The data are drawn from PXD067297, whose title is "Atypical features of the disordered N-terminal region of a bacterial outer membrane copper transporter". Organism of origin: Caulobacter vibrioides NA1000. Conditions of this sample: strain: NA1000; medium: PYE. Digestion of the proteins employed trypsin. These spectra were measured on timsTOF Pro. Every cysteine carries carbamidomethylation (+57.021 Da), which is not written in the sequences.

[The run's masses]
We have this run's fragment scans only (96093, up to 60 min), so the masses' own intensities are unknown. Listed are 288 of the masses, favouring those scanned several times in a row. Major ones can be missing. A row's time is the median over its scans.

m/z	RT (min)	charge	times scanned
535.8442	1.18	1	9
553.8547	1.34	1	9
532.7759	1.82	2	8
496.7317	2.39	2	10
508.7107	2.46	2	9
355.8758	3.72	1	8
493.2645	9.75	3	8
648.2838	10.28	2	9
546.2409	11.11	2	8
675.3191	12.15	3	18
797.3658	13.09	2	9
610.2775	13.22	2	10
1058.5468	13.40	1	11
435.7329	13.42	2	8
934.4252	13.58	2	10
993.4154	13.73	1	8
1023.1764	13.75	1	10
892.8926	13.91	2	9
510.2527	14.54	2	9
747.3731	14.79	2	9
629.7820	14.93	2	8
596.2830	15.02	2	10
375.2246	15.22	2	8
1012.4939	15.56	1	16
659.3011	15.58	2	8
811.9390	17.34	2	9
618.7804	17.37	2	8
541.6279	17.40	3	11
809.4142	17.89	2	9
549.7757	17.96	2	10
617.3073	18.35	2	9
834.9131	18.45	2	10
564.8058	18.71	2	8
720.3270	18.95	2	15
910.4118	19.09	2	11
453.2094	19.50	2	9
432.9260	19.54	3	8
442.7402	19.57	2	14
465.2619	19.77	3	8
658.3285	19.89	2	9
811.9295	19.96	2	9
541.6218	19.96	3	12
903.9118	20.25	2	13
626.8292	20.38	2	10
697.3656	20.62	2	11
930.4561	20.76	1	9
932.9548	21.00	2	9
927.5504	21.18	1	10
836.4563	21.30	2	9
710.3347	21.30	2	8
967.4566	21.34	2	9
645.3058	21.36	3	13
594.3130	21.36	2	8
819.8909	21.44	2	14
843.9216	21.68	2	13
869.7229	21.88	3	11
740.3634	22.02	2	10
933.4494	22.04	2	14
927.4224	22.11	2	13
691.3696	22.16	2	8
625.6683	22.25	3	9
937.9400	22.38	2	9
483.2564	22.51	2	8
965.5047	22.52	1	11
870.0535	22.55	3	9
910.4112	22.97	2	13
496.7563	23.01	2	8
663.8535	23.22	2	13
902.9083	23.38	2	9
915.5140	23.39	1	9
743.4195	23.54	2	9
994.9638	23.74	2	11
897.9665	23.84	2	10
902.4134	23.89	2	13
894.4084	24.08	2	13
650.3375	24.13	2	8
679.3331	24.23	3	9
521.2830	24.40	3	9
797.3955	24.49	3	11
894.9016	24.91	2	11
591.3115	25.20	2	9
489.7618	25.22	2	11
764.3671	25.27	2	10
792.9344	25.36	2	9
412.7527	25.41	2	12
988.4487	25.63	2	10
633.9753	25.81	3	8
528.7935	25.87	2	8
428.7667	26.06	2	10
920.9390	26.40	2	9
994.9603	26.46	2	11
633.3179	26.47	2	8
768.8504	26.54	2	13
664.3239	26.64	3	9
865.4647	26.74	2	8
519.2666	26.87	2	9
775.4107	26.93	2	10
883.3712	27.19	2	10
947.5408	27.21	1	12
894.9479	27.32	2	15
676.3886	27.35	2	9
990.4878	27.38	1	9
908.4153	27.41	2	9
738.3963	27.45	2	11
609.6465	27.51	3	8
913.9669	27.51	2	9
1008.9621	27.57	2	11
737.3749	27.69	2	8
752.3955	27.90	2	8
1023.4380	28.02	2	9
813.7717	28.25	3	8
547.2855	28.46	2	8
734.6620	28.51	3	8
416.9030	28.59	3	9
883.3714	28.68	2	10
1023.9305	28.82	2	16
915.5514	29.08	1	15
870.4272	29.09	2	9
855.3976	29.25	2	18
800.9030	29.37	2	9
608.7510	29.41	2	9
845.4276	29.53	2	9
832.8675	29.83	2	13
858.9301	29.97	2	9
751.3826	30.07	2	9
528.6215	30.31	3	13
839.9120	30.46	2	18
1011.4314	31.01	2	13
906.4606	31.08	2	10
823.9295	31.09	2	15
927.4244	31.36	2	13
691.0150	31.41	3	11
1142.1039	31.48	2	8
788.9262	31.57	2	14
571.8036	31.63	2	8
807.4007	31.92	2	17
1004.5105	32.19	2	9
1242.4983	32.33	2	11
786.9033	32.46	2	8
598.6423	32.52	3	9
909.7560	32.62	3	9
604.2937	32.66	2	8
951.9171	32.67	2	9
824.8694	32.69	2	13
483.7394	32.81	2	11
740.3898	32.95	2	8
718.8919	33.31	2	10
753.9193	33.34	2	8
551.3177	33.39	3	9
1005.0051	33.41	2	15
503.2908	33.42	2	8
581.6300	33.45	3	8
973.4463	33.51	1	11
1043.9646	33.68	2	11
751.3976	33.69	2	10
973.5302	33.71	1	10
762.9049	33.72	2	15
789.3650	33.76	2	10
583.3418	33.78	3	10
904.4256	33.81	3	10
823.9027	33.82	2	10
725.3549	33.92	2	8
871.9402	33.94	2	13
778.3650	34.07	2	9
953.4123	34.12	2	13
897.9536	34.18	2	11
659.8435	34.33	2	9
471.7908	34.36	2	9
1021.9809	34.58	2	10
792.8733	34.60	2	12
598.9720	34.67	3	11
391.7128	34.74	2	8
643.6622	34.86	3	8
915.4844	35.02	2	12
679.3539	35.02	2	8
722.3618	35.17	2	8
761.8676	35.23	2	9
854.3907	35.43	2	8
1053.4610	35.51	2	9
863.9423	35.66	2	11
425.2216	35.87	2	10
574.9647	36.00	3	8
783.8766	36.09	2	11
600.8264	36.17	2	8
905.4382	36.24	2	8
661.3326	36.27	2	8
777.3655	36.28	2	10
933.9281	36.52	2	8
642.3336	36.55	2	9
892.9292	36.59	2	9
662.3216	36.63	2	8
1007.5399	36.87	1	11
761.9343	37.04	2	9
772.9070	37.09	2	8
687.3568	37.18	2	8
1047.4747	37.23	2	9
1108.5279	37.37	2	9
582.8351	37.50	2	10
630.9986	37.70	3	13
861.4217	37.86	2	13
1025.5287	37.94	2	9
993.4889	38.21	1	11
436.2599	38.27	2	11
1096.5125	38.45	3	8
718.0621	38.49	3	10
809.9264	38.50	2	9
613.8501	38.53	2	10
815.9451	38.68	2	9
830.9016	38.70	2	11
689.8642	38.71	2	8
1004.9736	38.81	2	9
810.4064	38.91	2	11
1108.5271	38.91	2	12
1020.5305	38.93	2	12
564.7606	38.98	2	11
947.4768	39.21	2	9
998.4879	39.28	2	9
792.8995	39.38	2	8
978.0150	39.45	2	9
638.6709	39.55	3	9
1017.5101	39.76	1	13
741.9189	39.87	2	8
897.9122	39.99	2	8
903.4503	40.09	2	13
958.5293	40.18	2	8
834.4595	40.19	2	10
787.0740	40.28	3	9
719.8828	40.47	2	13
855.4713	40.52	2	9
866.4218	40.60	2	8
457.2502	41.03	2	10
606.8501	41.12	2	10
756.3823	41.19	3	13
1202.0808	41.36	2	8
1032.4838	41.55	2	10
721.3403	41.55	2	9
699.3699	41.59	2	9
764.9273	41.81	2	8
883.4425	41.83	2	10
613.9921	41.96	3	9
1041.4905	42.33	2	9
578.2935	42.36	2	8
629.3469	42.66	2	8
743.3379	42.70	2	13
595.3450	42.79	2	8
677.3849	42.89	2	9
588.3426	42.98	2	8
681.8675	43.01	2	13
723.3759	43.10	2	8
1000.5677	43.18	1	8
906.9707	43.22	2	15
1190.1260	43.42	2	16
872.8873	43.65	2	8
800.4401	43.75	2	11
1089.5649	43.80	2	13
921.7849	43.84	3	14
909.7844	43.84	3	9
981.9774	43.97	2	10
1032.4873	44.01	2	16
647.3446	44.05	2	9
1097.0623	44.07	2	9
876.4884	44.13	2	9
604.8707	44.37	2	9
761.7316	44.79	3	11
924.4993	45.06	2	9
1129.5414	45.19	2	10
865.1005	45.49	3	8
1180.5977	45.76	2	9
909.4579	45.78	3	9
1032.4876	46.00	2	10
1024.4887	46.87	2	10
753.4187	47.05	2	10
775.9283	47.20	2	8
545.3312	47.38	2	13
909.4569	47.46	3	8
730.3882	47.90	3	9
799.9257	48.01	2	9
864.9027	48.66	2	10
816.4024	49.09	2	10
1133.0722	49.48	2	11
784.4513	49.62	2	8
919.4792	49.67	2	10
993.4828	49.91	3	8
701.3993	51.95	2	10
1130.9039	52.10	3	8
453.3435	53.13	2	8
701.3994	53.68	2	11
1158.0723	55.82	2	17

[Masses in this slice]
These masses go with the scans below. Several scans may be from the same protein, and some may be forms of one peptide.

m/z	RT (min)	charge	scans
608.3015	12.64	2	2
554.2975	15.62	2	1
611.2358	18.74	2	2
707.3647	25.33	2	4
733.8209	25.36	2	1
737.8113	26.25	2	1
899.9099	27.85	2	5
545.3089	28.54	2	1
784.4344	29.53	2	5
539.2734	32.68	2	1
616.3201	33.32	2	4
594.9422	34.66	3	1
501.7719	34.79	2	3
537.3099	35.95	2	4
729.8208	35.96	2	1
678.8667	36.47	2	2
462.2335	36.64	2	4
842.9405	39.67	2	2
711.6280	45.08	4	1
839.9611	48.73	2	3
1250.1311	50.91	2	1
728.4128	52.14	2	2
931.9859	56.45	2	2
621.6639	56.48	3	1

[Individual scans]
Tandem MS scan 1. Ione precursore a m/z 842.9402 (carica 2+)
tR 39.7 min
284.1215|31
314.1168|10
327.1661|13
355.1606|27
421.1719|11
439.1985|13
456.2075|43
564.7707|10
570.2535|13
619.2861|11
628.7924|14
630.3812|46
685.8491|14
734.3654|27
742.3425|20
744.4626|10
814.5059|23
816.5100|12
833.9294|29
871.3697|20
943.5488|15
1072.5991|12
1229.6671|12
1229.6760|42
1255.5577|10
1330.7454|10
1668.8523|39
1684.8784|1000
Matched peaks:
m/z 1684.8784: precursor
m/z 630.3812: y6
m/z 456.2075: b5
m/z 1229.6760: y12
m/z 284.1215: b3
m/z 833.9294: precursor-18(2+)
m/z 355.1606: b4
m/z 814.5059: y8
m/z 742.3425: b8
m/z 871.3697: b9
m/z 943.5488: y9
m/z 327.1661: a4
m/z 1255.5577: b13
m/z 1330.7454: y13
Possible identities:
* PADATGTQEALAEIVAK 90%
Source protein: Protein-glutamate methylesterase/protein-glutamine glutaminase 1 (cheB1, O87717)

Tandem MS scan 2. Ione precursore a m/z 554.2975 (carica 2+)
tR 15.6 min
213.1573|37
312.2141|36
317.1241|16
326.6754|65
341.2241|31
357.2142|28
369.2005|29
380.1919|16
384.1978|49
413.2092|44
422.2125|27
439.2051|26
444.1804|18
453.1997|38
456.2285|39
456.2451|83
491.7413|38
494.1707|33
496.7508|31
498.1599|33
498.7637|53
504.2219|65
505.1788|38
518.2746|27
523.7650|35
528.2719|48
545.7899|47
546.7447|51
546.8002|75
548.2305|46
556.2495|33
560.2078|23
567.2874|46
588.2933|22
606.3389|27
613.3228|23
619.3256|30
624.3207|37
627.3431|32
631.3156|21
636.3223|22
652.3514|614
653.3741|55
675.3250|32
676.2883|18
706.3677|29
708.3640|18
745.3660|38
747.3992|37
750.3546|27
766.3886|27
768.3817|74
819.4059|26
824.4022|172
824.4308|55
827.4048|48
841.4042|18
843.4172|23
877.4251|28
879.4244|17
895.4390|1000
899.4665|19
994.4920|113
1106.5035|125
Matched peaks:
m/z 895.4390: y9
m/z 652.3514: y6
m/z 824.4022: y8
m/z 994.4920: y10
m/z 456.2451: b5
m/z 326.6754: y6(2+)
m/z 384.1978: y7(2+)
m/z 545.7899: precursor-17(2+)
m/z 456.2285: y4
m/z 213.1573: b2
m/z 341.2241: b4
m/z 369.2005: y3
m/z 877.4251: y9-18
m/z 750.3546: y7-17
m/z 439.2051: y4-17
Possible identities:
* LVAGDPVSGHR 99%
Source protein: Protein-glutamate methylesterase/protein-glutamine glutaminase 1 (cheB1, O87717)

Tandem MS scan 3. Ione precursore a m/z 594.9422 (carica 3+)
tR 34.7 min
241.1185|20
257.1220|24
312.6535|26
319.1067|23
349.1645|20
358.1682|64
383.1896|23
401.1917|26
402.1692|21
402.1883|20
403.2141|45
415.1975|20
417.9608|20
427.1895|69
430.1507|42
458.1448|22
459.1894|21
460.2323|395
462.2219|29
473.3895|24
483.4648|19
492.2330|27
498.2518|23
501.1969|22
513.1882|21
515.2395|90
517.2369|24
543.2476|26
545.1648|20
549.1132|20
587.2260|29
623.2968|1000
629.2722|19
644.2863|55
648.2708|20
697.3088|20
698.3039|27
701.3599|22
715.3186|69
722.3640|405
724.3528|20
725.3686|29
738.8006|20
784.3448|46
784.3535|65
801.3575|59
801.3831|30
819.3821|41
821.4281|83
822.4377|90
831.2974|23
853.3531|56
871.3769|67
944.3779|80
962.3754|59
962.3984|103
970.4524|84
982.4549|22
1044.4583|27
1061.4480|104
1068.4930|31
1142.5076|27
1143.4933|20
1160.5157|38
Matched peaks:
m/z 623.2968: y5
m/z 722.3640: y6
m/z 460.2323: y4
m/z 1061.4480: b10
m/z 962.3984: b9
m/z 515.2395: b5
m/z 821.4281: y7
m/z 944.3779: b9-18
m/z 715.3186: b7
m/z 644.2863: b6
m/z 784.3448: b8-18
m/z 403.2141: y3
m/z 1160.5157: b11
m/z 1068.4930: y9
m/z 698.3039: b7-17
m/z 1142.5076: b11-18
m/z 319.1067: internal ASC
m/z 383.1896: b4-17
m/z 697.3088: b7-18
m/z 1143.4933: b11-17
Possible identities:
* TLGQDEASCVVYGMPR 99%
Source protein: Protein-glutamate methylesterase/protein-glutamine glutaminase 1 (cheB1, O87717)

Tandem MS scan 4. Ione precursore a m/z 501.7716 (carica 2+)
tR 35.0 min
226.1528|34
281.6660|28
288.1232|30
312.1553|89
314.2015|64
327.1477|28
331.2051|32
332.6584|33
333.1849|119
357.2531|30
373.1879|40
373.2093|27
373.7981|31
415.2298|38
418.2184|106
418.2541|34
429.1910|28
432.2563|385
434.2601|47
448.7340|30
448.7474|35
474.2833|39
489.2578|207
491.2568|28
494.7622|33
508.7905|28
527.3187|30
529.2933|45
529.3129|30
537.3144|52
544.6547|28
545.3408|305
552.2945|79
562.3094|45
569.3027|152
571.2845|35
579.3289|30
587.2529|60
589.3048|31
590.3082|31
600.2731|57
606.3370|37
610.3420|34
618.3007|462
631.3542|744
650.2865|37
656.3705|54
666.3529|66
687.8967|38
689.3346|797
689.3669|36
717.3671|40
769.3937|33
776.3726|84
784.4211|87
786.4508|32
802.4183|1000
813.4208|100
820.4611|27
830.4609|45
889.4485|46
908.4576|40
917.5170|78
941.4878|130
Matched peaks:
m/z 802.4183: y7
m/z 689.3346: y6
m/z 618.3007: y5
m/z 489.2578: y4
m/z 418.2184: y3
m/z 784.4211: y7-18
m/z 314.2015: b3
Possible identities:
* SILAEAGWR 98%
Source protein: Methyltransferase (CCNA_03610, A0A0H3CDJ7)

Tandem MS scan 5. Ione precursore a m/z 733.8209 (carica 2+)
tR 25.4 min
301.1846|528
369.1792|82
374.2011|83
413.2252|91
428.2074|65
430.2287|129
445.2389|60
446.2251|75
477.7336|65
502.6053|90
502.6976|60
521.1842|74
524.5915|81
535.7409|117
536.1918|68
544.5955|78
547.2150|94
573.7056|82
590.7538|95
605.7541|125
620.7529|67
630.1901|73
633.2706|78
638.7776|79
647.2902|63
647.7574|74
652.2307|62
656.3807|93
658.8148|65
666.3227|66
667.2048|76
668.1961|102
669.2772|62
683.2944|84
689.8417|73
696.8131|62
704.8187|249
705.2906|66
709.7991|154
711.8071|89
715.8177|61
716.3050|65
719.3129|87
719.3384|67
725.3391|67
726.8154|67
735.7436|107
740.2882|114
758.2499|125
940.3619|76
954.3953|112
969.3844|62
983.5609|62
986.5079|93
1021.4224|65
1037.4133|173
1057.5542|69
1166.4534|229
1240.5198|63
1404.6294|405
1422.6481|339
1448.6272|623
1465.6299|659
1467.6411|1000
Matched peaks:
m/z 301.1846: y3
m/z 1166.4534: b11
m/z 1037.4133: b10
m/z 430.2287: y4
m/z 986.5079: y10
m/z 1057.5542: y11
Possible identities:
* VQEASDGALLEPGK with an iron(III) ion in place of three protons (+52.911 Da) (unlocalised) 35%
Source protein: Protein-glutamate methylesterase/protein-glutamine glutaminase 1 (cheB1, O87717), if the peptide is right

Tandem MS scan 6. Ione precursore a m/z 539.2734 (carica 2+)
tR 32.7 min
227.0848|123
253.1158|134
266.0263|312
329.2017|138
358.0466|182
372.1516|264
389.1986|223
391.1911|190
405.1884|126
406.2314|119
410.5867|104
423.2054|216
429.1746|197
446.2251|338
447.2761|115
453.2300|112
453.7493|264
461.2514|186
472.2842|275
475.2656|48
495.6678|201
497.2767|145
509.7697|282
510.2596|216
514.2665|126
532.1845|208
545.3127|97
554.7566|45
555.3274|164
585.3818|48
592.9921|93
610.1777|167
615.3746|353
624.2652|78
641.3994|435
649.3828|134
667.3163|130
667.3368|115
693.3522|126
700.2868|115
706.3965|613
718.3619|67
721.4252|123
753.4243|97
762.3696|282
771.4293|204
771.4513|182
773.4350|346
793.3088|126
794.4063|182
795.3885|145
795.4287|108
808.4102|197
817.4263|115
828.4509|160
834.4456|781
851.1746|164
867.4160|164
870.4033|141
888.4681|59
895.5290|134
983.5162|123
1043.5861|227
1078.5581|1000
Matched peaks:
m/z 834.4456: y7
m/z 706.3965: y6
m/z 372.1516: b4
m/z 423.2054: y3
m/z 429.1746: b5
m/z 649.3828: y5
m/z 405.1884: y3-18
m/z 817.4263: y7-17
m/z 888.4681: y8-17
Possible identities:
* DGAQGLLTM(+15.99)R 90%
Source protein: Protein-glutamate methylesterase/protein-glutamine glutaminase 1 (cheB1, O87717)

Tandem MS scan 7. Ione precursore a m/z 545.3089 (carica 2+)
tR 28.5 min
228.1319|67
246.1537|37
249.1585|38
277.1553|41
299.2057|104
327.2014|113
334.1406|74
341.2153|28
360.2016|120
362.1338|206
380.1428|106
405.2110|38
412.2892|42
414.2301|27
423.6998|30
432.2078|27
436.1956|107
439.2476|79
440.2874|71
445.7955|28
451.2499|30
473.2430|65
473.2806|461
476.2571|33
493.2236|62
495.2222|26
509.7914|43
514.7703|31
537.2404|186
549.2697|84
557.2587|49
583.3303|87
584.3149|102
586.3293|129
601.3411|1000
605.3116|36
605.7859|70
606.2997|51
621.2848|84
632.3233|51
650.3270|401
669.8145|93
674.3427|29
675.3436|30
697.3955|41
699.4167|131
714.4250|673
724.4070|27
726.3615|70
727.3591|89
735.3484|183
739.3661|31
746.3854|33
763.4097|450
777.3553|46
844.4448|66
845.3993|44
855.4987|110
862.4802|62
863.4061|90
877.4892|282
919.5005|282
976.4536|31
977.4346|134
Matched peaks:
m/z 763.4097: y7
m/z 650.3270: y6
m/z 919.5005: y9
m/z 537.2404: y5
m/z 699.4167: y7-64
m/z 586.3293: y6-64
m/z 327.2014: b4
m/z 855.4987: y9-64
m/z 436.1956: y4
m/z 299.2057: a4
m/z 440.2874: b5
m/z 228.1319: b3
m/z 473.2430: y5-64
m/z 862.4802: y8
m/z 509.7914: y10(2+)
m/z 412.2892: a5
m/z 746.3854: y7-17
m/z 451.2499: y9-18(2+)
Possible identities:
* AVGVILTGM(+15.99)GR 99%
Source protein: Protein-glutamate methylesterase/protein-glutamine glutaminase 1 (cheB1, O87717)

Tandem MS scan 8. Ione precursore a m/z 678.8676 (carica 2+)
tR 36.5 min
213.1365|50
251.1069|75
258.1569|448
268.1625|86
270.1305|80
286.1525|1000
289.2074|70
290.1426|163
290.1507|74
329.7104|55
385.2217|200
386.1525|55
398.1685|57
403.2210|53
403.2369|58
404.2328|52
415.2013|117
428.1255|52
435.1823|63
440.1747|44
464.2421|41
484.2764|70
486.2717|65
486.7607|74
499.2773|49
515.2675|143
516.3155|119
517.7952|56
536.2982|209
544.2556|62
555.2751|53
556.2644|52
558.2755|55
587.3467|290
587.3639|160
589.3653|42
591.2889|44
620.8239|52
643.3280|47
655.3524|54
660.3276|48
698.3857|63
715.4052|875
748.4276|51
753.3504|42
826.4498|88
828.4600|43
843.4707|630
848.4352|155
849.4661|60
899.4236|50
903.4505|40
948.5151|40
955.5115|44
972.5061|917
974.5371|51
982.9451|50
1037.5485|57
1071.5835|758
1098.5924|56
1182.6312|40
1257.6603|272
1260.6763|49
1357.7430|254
Matched peaks:
m/z 286.1525: b2
m/z 972.5061: y8
m/z 715.4052: y6
m/z 1071.5835: y9
m/z 843.4707: y7
m/z 258.1569: a2
m/z 587.3467: y5
m/z 1257.6603: y10
m/z 536.2982: y9(2+)
m/z 385.2217: b3
m/z 290.1426: y2
m/z 516.3155: y4
m/z 415.2013: internal WVE
m/z 826.4498: y7-17
m/z 486.7607: y8(2+)
m/z 698.3857: y6-17
m/z 403.2369: y3
m/z 620.8239: y10-17(2+)
m/z 753.3504: b6-17
m/z 1182.6312: b10
Possible identities:
* VWVEQQALLDR 99%
Source protein: Methyltransferase (CCNA_03610, A0A0H3CDJ7)

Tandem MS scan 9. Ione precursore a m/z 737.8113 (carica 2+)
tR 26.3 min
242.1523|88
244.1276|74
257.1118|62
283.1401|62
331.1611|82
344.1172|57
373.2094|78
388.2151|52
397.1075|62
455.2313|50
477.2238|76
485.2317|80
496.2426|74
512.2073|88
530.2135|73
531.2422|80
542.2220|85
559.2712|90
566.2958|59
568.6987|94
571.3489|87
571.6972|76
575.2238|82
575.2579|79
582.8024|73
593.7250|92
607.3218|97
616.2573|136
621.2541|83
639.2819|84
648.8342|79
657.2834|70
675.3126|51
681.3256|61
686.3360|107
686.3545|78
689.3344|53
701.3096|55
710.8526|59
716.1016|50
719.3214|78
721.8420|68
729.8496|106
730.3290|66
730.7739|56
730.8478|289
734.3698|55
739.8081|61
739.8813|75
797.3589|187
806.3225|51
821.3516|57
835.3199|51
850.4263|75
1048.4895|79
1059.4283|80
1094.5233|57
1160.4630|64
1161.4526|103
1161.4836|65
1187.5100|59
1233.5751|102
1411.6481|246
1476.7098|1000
Matched peaks:
m/z 797.3589: y6
m/z 616.2573: y10(2+)
m/z 639.2819: y4
m/z 531.2422: b6
m/z 1059.4283: y8
m/z 244.1276: b3
m/z 530.2135: y8(2+)
m/z 657.2834: y11-17(2+)
m/z 1160.4630: y9
m/z 701.3096: b8-64
Possible identities:
* SGVATDM(+15.99)SAYWDR 90%
Source protein: Methyltransferase (CCNA_03610, A0A0H3CDJ7)

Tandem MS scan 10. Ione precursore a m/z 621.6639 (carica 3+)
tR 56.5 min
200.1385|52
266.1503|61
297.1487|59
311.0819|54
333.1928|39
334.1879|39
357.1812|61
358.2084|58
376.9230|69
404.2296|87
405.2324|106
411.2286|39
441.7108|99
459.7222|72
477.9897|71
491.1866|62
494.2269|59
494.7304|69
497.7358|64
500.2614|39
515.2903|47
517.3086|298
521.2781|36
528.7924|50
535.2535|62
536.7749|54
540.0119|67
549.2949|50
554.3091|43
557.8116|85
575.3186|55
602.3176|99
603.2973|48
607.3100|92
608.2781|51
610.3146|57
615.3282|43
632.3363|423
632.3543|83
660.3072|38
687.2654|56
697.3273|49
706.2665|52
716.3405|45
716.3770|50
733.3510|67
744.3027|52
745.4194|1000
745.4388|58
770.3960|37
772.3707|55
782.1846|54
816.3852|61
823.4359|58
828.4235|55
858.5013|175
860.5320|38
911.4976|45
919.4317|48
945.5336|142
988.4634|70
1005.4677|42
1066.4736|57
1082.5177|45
Matched peaks:
m/z 745.4194: y7
m/z 632.3363: y6
m/z 517.3086: y5
m/z 858.5013: y8
m/z 945.5336: y9
m/z 602.3176: b6
m/z 404.2296: y4
m/z 733.3510: b7
m/z 772.3707: b8-18
m/z 200.1385: a2
m/z 528.7924: y10-17(2+)
m/z 515.2903: b5
m/z 716.3405: b7-17
m/z 1005.4677: b10
m/z 333.1928: y3
m/z 411.2286: b4-17
Possible identities:
* QVSLSSMGQSILDLASAR 90%
Source protein: Protein-glutamate methylesterase/protein-glutamine glutaminase 1 (cheB1, O87717)

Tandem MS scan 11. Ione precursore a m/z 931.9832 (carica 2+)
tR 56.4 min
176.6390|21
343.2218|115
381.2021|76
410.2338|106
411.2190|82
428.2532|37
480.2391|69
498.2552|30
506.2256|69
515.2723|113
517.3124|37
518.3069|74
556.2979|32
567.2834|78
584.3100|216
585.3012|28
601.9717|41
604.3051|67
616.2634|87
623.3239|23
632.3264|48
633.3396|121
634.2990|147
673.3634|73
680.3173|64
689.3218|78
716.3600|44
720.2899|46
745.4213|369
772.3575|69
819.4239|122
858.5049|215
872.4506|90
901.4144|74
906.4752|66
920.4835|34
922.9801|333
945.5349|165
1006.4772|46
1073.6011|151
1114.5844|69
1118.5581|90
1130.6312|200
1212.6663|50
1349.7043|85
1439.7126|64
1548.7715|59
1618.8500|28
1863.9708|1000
The same neutral mass as scan 10, in a different charge state and at about the same time. The peaks in common include that scan's y5, y6, y7, y8 and y9.
Matched peaks:
m/z 745.4213: y7
m/z 922.9801: precursor-18(2+)
m/z 584.3100: b6-18
m/z 858.5049: y8
m/z 1130.6312: y11
m/z 945.5349: y9
m/z 1073.6011: y10
m/z 410.2338: b4-18
m/z 1118.5581: b11
m/z 411.2190: b4-17
m/z 901.4144: b9-17
m/z 772.3575: b8-18
m/z 632.3264: y6
m/z 428.2532: b4
m/z 517.3124: y5
m/z 498.2552: b5-17
Possible identities:
* QVSLSSMGQSILDLASAR 99%
Source protein: Protein-glutamate methylesterase/protein-glutamine glutaminase 1 (cheB1, O87717)

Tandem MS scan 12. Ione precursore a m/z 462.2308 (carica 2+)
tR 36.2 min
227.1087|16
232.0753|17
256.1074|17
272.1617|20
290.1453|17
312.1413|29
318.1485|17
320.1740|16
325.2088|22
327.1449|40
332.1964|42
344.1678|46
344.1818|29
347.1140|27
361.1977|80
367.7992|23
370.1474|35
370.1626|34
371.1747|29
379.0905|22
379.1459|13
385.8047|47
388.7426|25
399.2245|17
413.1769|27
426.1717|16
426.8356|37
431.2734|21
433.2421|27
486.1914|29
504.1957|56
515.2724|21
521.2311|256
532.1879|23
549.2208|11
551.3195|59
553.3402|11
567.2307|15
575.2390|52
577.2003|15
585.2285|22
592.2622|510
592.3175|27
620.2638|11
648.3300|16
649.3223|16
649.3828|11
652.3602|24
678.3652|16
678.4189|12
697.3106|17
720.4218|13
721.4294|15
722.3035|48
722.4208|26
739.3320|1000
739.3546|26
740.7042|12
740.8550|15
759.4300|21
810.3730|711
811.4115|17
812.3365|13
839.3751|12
Matched peaks:
m/z 739.3320: y5
m/z 810.3730: y6
m/z 592.2622: y4
m/z 521.2311: y3
m/z 361.1977: y2
m/z 504.1957: y3-17
m/z 575.2390: y4-17
m/z 722.3035: y5-17
m/z 344.1678: y2-17
m/z 332.1964: b3
m/z 347.1140: internal CW
m/z 232.0753: internal AC
m/z 379.1459: internal FAC
Possible identities:
* LAFACWR 99%
Source protein: Methyltransferase (CCNA_03610, A0A0H3CDJ7)

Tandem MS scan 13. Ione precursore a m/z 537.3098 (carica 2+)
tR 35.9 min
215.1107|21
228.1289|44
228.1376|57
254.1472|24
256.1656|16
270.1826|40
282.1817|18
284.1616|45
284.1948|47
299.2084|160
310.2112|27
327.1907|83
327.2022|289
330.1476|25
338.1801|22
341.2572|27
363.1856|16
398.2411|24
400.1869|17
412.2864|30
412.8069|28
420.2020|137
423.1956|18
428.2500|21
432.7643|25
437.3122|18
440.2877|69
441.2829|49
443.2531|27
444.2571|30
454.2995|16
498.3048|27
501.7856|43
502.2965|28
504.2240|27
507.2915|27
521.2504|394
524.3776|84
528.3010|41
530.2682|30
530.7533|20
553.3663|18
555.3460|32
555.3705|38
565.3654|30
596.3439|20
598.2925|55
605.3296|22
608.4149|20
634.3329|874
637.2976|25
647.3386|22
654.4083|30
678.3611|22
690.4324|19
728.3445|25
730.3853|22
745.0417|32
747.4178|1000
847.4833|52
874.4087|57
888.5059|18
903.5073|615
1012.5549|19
Compared with scan 7, the neutral mass is about 16.00 Da lighter. Shared peaks include that scan's b3, b4 and b5. Shifted by that mass: scan 7's y4 to 420.2020, y5 to 521.2504, y6 to 634.3329, y7 to 747.4178, y9 to 903.5073.
Matched peaks:
m/z 747.4178: y7
m/z 634.3329: y6
m/z 903.5073: y9
m/z 521.2504: y5
m/z 327.2022: b4
m/z 299.2084: a4
m/z 420.2020: y4
m/z 440.2877: b5
m/z 228.1376: b3
m/z 501.7856: y10(2+)
m/z 528.3010: precursor-18(2+)
m/z 270.1826: internal GVI
m/z 654.4083: b7
m/z 443.2531: y9-18(2+)
m/z 504.2240: y5-17
m/z 730.3853: y7-17
m/z 215.1107: y2-17
m/z 553.3663: b6
m/z 256.1656: internal VGV
m/z 363.1856: y3
Possible identities:
* AVGVILTGMGR 99%
Source protein: Protein-glutamate methylesterase/protein-glutamine glutaminase 1 (cheB1, O87717)

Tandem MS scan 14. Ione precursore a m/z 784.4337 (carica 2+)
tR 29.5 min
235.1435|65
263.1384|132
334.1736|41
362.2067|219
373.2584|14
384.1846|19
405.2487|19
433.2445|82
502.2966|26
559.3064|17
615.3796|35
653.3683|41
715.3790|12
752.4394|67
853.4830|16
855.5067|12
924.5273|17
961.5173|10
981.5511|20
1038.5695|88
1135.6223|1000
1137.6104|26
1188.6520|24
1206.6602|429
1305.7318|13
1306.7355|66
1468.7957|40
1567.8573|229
Matched peaks:
m/z 1135.6223: y11
m/z 1206.6602: y12
m/z 1567.8573: precursor
m/z 362.2067: b3
m/z 263.1384: b2
m/z 1038.5695: y10
m/z 433.2445: b4
m/z 752.4394: y6
m/z 235.1435: a2
m/z 334.1736: internal YVA
m/z 653.3683: y13(2+)
m/z 1468.7957: y14
m/z 615.3796: y5
m/z 502.2966: y4
m/z 1188.6520: y12-18
m/z 981.5511: y9
m/z 405.2487: a4
m/z 924.5273: y8
m/z 559.3064: y11-18(2+)
m/z 853.4830: y7
m/z 373.2584: y3
m/z 1305.7318: y13
m/z 715.3790: b8
Possible identities:
* VYVAPGGATHLEVVR 99%
Source protein: Protein-glutamate methylesterase/protein-glutamine glutaminase 1 (cheB1, O87717)

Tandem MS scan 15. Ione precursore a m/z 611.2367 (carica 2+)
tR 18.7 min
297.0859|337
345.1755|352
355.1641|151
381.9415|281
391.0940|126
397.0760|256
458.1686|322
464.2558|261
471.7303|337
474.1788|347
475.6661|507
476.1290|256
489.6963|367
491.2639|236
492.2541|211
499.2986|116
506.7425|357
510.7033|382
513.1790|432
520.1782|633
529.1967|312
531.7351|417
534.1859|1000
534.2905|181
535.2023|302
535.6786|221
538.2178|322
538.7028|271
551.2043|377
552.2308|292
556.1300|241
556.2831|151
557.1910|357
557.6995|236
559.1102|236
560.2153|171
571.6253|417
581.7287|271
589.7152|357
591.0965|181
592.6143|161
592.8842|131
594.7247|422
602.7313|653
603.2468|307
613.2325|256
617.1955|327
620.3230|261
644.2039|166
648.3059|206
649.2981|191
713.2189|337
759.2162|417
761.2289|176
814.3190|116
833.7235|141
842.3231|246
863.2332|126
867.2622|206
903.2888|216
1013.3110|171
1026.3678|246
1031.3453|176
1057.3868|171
Matched peaks: nothing assigned
Possible identities: not identified

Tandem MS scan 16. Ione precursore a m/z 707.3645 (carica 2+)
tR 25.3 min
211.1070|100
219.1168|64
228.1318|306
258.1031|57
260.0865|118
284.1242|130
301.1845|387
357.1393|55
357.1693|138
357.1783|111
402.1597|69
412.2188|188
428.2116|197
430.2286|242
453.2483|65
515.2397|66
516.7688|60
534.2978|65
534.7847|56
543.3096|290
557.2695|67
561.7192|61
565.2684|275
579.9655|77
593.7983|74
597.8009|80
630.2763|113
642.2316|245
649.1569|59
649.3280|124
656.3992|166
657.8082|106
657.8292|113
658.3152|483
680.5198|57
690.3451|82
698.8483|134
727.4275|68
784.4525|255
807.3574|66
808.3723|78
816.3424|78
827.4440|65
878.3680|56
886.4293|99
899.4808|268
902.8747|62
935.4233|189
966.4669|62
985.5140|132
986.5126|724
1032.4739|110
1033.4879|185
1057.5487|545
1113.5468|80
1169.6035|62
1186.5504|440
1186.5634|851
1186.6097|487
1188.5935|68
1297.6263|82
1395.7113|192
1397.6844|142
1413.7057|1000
Matched peaks:
m/z 986.5126: y10
m/z 1057.5487: y11
m/z 1186.6097: y12
m/z 301.1845: y3
m/z 228.1318: b2
m/z 543.3096: y5
m/z 899.4808: y9
m/z 784.4525: y8
m/z 430.2286: y4
m/z 428.2116: b4
m/z 412.2188: y4-18
m/z 656.3992: y6
m/z 698.8483: precursor-17(2+)
m/z 284.1242: internal EPG
m/z 649.3280: y13-17(2+)
m/z 260.0865: internal SDG
m/z 630.2763: b6
m/z 657.8292: y13(2+)
m/z 357.1783: b3
m/z 211.1070: b2-17
m/z 1297.6263: y13-17
m/z 1113.5468: b11
m/z 593.7983: y12(2+)
m/z 727.4275: y7
m/z 515.2397: b5
Possible identities:
* VQEASDGALLEPGK 99%
Source protein: Protein-glutamate methylesterase/protein-glutamine glutaminase 1 (cheB1, O87717)

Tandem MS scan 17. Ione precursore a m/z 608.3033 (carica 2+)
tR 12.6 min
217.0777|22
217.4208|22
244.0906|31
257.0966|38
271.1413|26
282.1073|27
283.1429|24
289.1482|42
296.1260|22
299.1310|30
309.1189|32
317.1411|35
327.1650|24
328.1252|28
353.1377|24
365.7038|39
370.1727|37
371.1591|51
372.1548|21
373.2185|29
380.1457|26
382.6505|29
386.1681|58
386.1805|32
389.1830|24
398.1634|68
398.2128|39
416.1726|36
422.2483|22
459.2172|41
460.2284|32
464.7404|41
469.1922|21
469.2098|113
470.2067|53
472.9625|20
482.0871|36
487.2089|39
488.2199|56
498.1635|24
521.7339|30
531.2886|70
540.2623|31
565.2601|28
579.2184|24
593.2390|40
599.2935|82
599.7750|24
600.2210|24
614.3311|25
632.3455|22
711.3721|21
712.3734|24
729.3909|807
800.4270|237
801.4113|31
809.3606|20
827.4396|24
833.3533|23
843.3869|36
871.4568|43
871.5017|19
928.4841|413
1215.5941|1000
Matched peaks:
m/z 1215.5941: precursor
m/z 729.3909: y7
m/z 928.4841: y10
m/z 800.4270: y8
m/z 469.2098: b6-18
m/z 599.2935: precursor-18(2+)
m/z 531.2886: y5
m/z 398.1634: b5-18
m/z 871.4568: y9
m/z 459.2172: a6
m/z 464.7404: y10(2+)
m/z 487.2089: b6
m/z 416.1726: b5
m/z 843.3869: b10
m/z 244.0906: internal N(+0.98)AG
m/z 373.2185: y3
m/z 271.1413: internal AGAA
m/z 614.3311: y6-18
m/z 712.3734: y7-17
m/z 217.0777: b2
m/z 632.3455: y6
m/z 711.3721: y7-18
Possible identities:
* TN(+0.98)AGAAPTSAPTR 98%
Source protein: Protein-glutamate methylesterase/protein-glutamine glutaminase 1 (cheB1, O87717)

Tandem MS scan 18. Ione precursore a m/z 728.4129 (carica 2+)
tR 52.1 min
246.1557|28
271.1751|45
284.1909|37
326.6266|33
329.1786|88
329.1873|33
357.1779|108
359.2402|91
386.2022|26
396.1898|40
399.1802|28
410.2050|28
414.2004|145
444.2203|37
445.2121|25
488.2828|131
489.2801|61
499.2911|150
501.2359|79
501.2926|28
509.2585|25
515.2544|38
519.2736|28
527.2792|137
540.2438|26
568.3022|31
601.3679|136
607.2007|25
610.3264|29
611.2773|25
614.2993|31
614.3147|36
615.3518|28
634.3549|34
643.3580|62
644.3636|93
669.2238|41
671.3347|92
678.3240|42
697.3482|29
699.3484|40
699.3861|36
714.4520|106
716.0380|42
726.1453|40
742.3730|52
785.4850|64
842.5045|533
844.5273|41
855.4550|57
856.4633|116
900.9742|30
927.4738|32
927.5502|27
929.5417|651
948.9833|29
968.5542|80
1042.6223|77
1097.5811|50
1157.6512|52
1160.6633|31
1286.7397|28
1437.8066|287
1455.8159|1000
Matched peaks:
m/z 1455.8159: precursor
m/z 929.5417: y9
m/z 842.5045: y8
m/z 414.2004: b5
m/z 527.2792: b6
m/z 601.3679: y5
m/z 488.2828: y4
m/z 357.1779: internal GADI
m/z 714.4520: y6
m/z 671.3347: b8
m/z 359.2402: y3
m/z 329.1786: internal ISGA
m/z 1042.6223: y10
m/z 785.4850: y7
m/z 643.3580: y13(2+)
m/z 855.4550: b10
m/z 1157.6512: y11
m/z 742.3730: b9
m/z 1097.5811: b12
m/z 396.1898: b5-18
m/z 614.3147: b7
m/z 634.3549: y13-18(2+)
m/z 246.1557: y2
m/z 386.2022: a5
Possible identities:
* AVGADISGALLELAR 99%
Source protein: Methyltransferase (CCNA_03610, A0A0H3CDJ7)

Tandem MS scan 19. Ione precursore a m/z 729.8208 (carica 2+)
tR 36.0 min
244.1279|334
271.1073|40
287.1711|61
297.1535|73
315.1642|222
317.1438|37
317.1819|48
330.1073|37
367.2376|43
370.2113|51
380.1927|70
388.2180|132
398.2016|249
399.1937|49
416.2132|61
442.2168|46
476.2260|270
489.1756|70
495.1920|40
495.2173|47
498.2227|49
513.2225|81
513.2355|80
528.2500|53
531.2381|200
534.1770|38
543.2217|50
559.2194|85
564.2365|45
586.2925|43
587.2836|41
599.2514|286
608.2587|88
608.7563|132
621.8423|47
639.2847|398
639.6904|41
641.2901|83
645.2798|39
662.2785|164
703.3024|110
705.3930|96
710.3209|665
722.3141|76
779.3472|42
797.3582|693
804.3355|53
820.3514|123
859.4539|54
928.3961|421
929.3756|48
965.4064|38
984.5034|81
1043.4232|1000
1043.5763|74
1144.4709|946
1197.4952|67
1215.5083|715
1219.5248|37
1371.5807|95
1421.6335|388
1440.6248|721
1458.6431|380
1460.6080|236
Against scan 9, the neutral mass is about 15.98 Da lighter. The peaks in common include scan 9's b3, b6, y4 and y6. Shifted by that mass, divided by the ion's charge: scan 9's y9 to 1144.4709, y10(2+) to 608.2587.
Matched peaks:
m/z 1043.4232: y8
m/z 1144.4709: y9
m/z 1215.5083: y10
m/z 797.3582: y6
m/z 710.3209: y5
m/z 928.3961: y7
m/z 639.2847: y4
m/z 244.1279: b3
m/z 599.2514: y10-18(2+)
m/z 476.2260: y3
m/z 398.2016: b5-18
m/z 315.1642: b4
m/z 531.2381: b6
m/z 662.2785: b7
m/z 388.2180: a5
m/z 608.7563: y10(2+)+i
m/z 820.3514: b9
m/z 1371.5807: y12
m/z 608.2587: y10(2+)
m/z 513.2355: b6-18
m/z 297.1535: b4-18
m/z 1197.4952: y10-18
m/z 287.1711: a4
m/z 416.2132: b5
m/z 564.2365: y9-17(2+)
m/z 779.3472: y6-18
m/z 965.4064: b10-18
Possible identities:
* SGVATDMSAYWDR 99%
Source protein: Methyltransferase (CCNA_03610, A0A0H3CDJ7)

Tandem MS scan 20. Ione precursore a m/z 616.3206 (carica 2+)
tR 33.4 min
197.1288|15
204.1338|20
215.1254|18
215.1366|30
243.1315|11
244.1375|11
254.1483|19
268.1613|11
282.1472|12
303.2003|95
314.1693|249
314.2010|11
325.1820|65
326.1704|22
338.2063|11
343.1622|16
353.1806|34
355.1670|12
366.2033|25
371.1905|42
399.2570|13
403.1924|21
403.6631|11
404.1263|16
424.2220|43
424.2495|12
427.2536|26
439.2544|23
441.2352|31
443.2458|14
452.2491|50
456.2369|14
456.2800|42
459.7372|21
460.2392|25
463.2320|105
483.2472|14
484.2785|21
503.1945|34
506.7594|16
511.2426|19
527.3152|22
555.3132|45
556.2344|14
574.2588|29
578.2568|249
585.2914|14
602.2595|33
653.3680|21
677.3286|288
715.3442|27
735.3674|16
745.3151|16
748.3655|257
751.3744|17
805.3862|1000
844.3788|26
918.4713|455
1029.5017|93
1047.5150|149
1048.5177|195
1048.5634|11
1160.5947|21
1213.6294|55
Matched peaks:
m/z 805.3862: y8
m/z 918.4713: y9
m/z 677.3286: y6
m/z 748.3655: y7
m/z 578.2568: y5
m/z 314.1693: b3
m/z 1048.5177: y10+i
m/z 1047.5150: y10
m/z 463.2320: y4
m/z 303.2003: y3
m/z 1029.5017: y10-18
m/z 555.3132: b6
m/z 456.2800: a5
m/z 371.1905: internal ELGA
m/z 215.1366: internal LE-28
m/z 427.2536: b4
m/z 527.3152: a6
m/z 484.2785: b5
m/z 403.1924: y8(2+)
m/z 459.7372: y9(2+)
m/z 1160.5947: y11
m/z 204.1338: y2
m/z 343.1622: internal GAVD
m/z 399.2570: a4
m/z 243.1315: internal LE
Possible identities:
* ALELGAVDCVGK 99%
Source protein: Protein-glutamate methylesterase/protein-glutamine glutaminase 1 (cheB1, O87717)

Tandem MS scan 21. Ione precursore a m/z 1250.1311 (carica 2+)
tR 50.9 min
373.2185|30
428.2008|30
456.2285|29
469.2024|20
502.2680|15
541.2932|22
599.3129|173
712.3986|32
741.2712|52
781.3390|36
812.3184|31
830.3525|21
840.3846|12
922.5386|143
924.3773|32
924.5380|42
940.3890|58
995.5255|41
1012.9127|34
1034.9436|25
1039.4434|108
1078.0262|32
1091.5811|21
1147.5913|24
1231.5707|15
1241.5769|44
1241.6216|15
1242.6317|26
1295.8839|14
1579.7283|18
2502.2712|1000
Matched peaks:
m/z 599.3129: y5
m/z 922.5386: y8
m/z 1039.4434: b10
m/z 940.3890: b9
m/z 712.3986: y6
m/z 812.3184: b8
m/z 373.2185: y3
m/z 1241.6216: precursor-17(2+)
m/z 502.2680: y4
m/z 1231.5707: b12-18
Possible identities:
* GPEDNPMAQVPLDAAAPILPETPR 90%
Source protein: Methyltransferase (CCNA_03610, A0A0H3CDJ7)

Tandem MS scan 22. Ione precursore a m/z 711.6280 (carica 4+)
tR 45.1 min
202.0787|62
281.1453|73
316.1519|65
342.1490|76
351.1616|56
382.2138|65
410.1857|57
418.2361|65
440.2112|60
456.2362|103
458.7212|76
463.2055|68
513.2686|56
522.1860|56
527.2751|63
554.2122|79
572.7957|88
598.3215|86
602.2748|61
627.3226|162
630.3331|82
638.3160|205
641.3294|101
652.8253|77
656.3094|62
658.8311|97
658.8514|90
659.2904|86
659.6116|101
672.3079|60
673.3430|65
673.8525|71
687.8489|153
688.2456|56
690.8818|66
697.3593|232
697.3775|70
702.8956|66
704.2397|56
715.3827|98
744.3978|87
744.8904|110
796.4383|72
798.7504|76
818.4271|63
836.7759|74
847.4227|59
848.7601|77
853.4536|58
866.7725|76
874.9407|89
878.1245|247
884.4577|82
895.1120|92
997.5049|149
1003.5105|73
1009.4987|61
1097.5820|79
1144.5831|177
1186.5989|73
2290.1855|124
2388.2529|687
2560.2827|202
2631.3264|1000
Compared with scan 2, this peptide measures about 1735.90 Da heavier. Recurring here: scan 2's b5. Shifted by that mass: that scan's y6 to 2388.2529 (y23 here), y8 to 2560.2827 (y25 here), y9 to 2631.3264 (y26 here).
Matched peaks:
m/z 2631.3264: y26
m/z 2388.2529: y23
m/z 697.3593: y7
m/z 2560.2827: y25
m/z 1144.5831: y11
m/z 997.5049: y10
m/z 456.2362: b5
m/z 572.7957: y11(2+)
m/z 744.3978: b15(2+)
m/z 796.4383: y8
m/z 418.2361: y4
Possible identities:
* LVAGDPVSGHRPSVDVLFNSVAHAVGDK 90%
Source protein: Protein-glutamate methylesterase/protein-glutamine glutaminase 1 (cheB1, O87717)

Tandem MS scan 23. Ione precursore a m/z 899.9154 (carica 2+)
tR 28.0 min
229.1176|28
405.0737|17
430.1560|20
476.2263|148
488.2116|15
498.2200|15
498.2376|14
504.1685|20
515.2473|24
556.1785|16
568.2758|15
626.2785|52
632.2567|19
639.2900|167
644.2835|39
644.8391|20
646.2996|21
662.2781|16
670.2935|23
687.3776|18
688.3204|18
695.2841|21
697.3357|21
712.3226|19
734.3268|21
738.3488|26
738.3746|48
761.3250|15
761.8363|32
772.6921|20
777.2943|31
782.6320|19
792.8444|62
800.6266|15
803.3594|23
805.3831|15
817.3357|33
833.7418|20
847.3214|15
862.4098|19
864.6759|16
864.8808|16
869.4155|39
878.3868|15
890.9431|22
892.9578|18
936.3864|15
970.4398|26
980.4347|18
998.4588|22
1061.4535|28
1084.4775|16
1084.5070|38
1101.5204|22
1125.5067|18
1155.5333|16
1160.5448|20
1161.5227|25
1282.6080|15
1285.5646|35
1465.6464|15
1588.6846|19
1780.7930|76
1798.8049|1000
Against scan 3, this peptide measures about 16.01 Da heavier. Recurring here: that scan's b5, b6 and b10.
Matched peaks:
m/z 1798.8049: precursor
m/z 639.2900: y5
m/z 476.2263: y4
m/z 792.8444: y14(2+)
m/z 626.2785: b6-18
m/z 644.2835: b6
m/z 1061.4535: b10
m/z 738.3488: y6
m/z 515.2473: b5
m/z 430.1560: internal GQDE
m/z 1160.5448: b11
m/z 980.4347: y8-17
m/z 1155.5333: y10
m/z 1084.4775: y9
m/z 498.2200: b5-17
Possible identities:
* TLGQDEASCVVYGM(+15.99)PR 90%
Source protein: Protein-glutamate methylesterase/protein-glutamine glutaminase 1 (cheB1, O87717)

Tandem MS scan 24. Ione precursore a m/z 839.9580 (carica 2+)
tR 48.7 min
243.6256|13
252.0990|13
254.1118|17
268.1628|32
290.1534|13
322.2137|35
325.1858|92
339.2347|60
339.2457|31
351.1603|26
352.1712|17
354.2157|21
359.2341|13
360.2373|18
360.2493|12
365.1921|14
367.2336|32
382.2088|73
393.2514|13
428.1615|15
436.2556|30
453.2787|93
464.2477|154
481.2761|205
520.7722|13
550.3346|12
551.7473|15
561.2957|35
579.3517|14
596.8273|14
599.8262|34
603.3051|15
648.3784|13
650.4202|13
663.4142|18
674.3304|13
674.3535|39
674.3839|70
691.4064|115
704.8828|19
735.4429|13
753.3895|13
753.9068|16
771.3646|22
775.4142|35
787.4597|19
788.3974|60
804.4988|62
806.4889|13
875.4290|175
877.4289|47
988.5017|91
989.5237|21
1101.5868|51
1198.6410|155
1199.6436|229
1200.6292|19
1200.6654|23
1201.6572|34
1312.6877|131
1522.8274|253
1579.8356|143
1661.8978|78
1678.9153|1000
Matched peaks:
m/z 1678.9153: precursor
m/z 1522.8274: y14
m/z 1199.6436: y11+i
m/z 481.2761: b5
m/z 875.4290: y8
m/z 1198.6410: y11
m/z 464.2477: b5-17
m/z 1579.8356: y15
m/z 1312.6877: y12
m/z 691.4064: b7
m/z 453.2787: a5
m/z 325.1858: internal PLN
m/z 988.5017: y9
m/z 382.2088: internal GPLN
m/z 674.3839: b7-17
m/z 804.4988: b8
m/z 788.3974: y7
m/z 1101.5868: y10
m/z 674.3535: y6
m/z 561.2957: b6-17
m/z 599.8262: y11(2+)
m/z 268.1628: internal GPL
m/z 367.2336: b4
m/z 771.3646: y7-17
m/z 787.4597: b8-17
m/z 704.8828: y13-17(2+)
m/z 663.4142: a7
m/z 603.3051: y5
m/z 753.3895: y14-17(2+)
m/z 359.2341: y3
Possible identities:
* VGPLNPILSNAEDALR 99%
Source protein: Methyltransferase (CCNA_03610, A0A0H3CDJ7)

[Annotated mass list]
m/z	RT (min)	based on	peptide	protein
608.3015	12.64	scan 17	TN(+0.98)AGAAPTSAPTR	cheB1
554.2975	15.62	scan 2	LVAGDPVSGHR	cheB1
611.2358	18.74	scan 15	no label	-
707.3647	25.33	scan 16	VQEASDGALLEPGK	cheB1
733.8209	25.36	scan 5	VQEASDGALLEPGK with an iron(III) ion in place of three protons (+52.911 Da) (unlocalised) (only a guess)	cheB1, if the peptide is right
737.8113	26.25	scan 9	SGVATDM(+15.99)SAYWDR	Methyltransferase (A0A0H3CDJ7)
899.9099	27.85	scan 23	TLGQDEASCVVYGM(+15.99)PR	cheB1
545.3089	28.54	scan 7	AVGVILTGM(+15.99)GR	cheB1
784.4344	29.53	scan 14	VYVAPGGATHLEVVR	cheB1
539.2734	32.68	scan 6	DGAQGLLTM(+15.99)R	cheB1
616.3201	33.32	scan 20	ALELGAVDCVGK	cheB1
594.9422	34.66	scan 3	TLGQDEASCVVYGMPR	cheB1
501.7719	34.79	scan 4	SILAEAGWR	Methyltransferase (A0A0H3CDJ7)
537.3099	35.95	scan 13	AVGVILTGMGR	cheB1
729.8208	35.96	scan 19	SGVATDMSAYWDR	Methyltransferase (A0A0H3CDJ7)
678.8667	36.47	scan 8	VWVEQQALLDR	Methyltransferase (A0A0H3CDJ7)
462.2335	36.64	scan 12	LAFACWR	Methyltransferase (A0A0H3CDJ7)
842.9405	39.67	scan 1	PADATGTQEALAEIVAK	cheB1
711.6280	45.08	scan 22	LVAGDPVSGHRPSVDVLFNSVAHAVGDK	cheB1
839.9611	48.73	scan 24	VGPLNPILSNAEDALR	Methyltransferase (A0A0H3CDJ7)
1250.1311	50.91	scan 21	GPEDNPMAQVPLDAAAPILPETPR	Methyltransferase (A0A0H3CDJ7)
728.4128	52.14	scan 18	AVGADISGALLELAR	Methyltransferase (A0A0H3CDJ7)
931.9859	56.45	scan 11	QVSLSSMGQSILDLASAR	cheB1
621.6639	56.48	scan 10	QVSLSSMGQSILDLASAR	cheB1

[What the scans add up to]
- Scans 1, 2, 3, 6, 7, 10, 11, 13, 14, 16, 17, 20, 22 and 23: 11 peptides of Protein-glutamate methylesterase/protein-glutamine glutaminase 1 (cheB1, O87717). These scans cover residues 96-124, 135-147, 210-238, 246-294, 300-315 and 326-343 of its 344 residues. Scan 5 may belong here too.
- Scans 4, 8, 9, 12, 18, 19, 21 and 24: 7 peptides of Methyltransferase (CCNA_03610, A0A0H3CDJ7). These scans cover residues 2-14, 18-28, 73-87, 146-176, 195-203 and 228-243 of its 276 residues.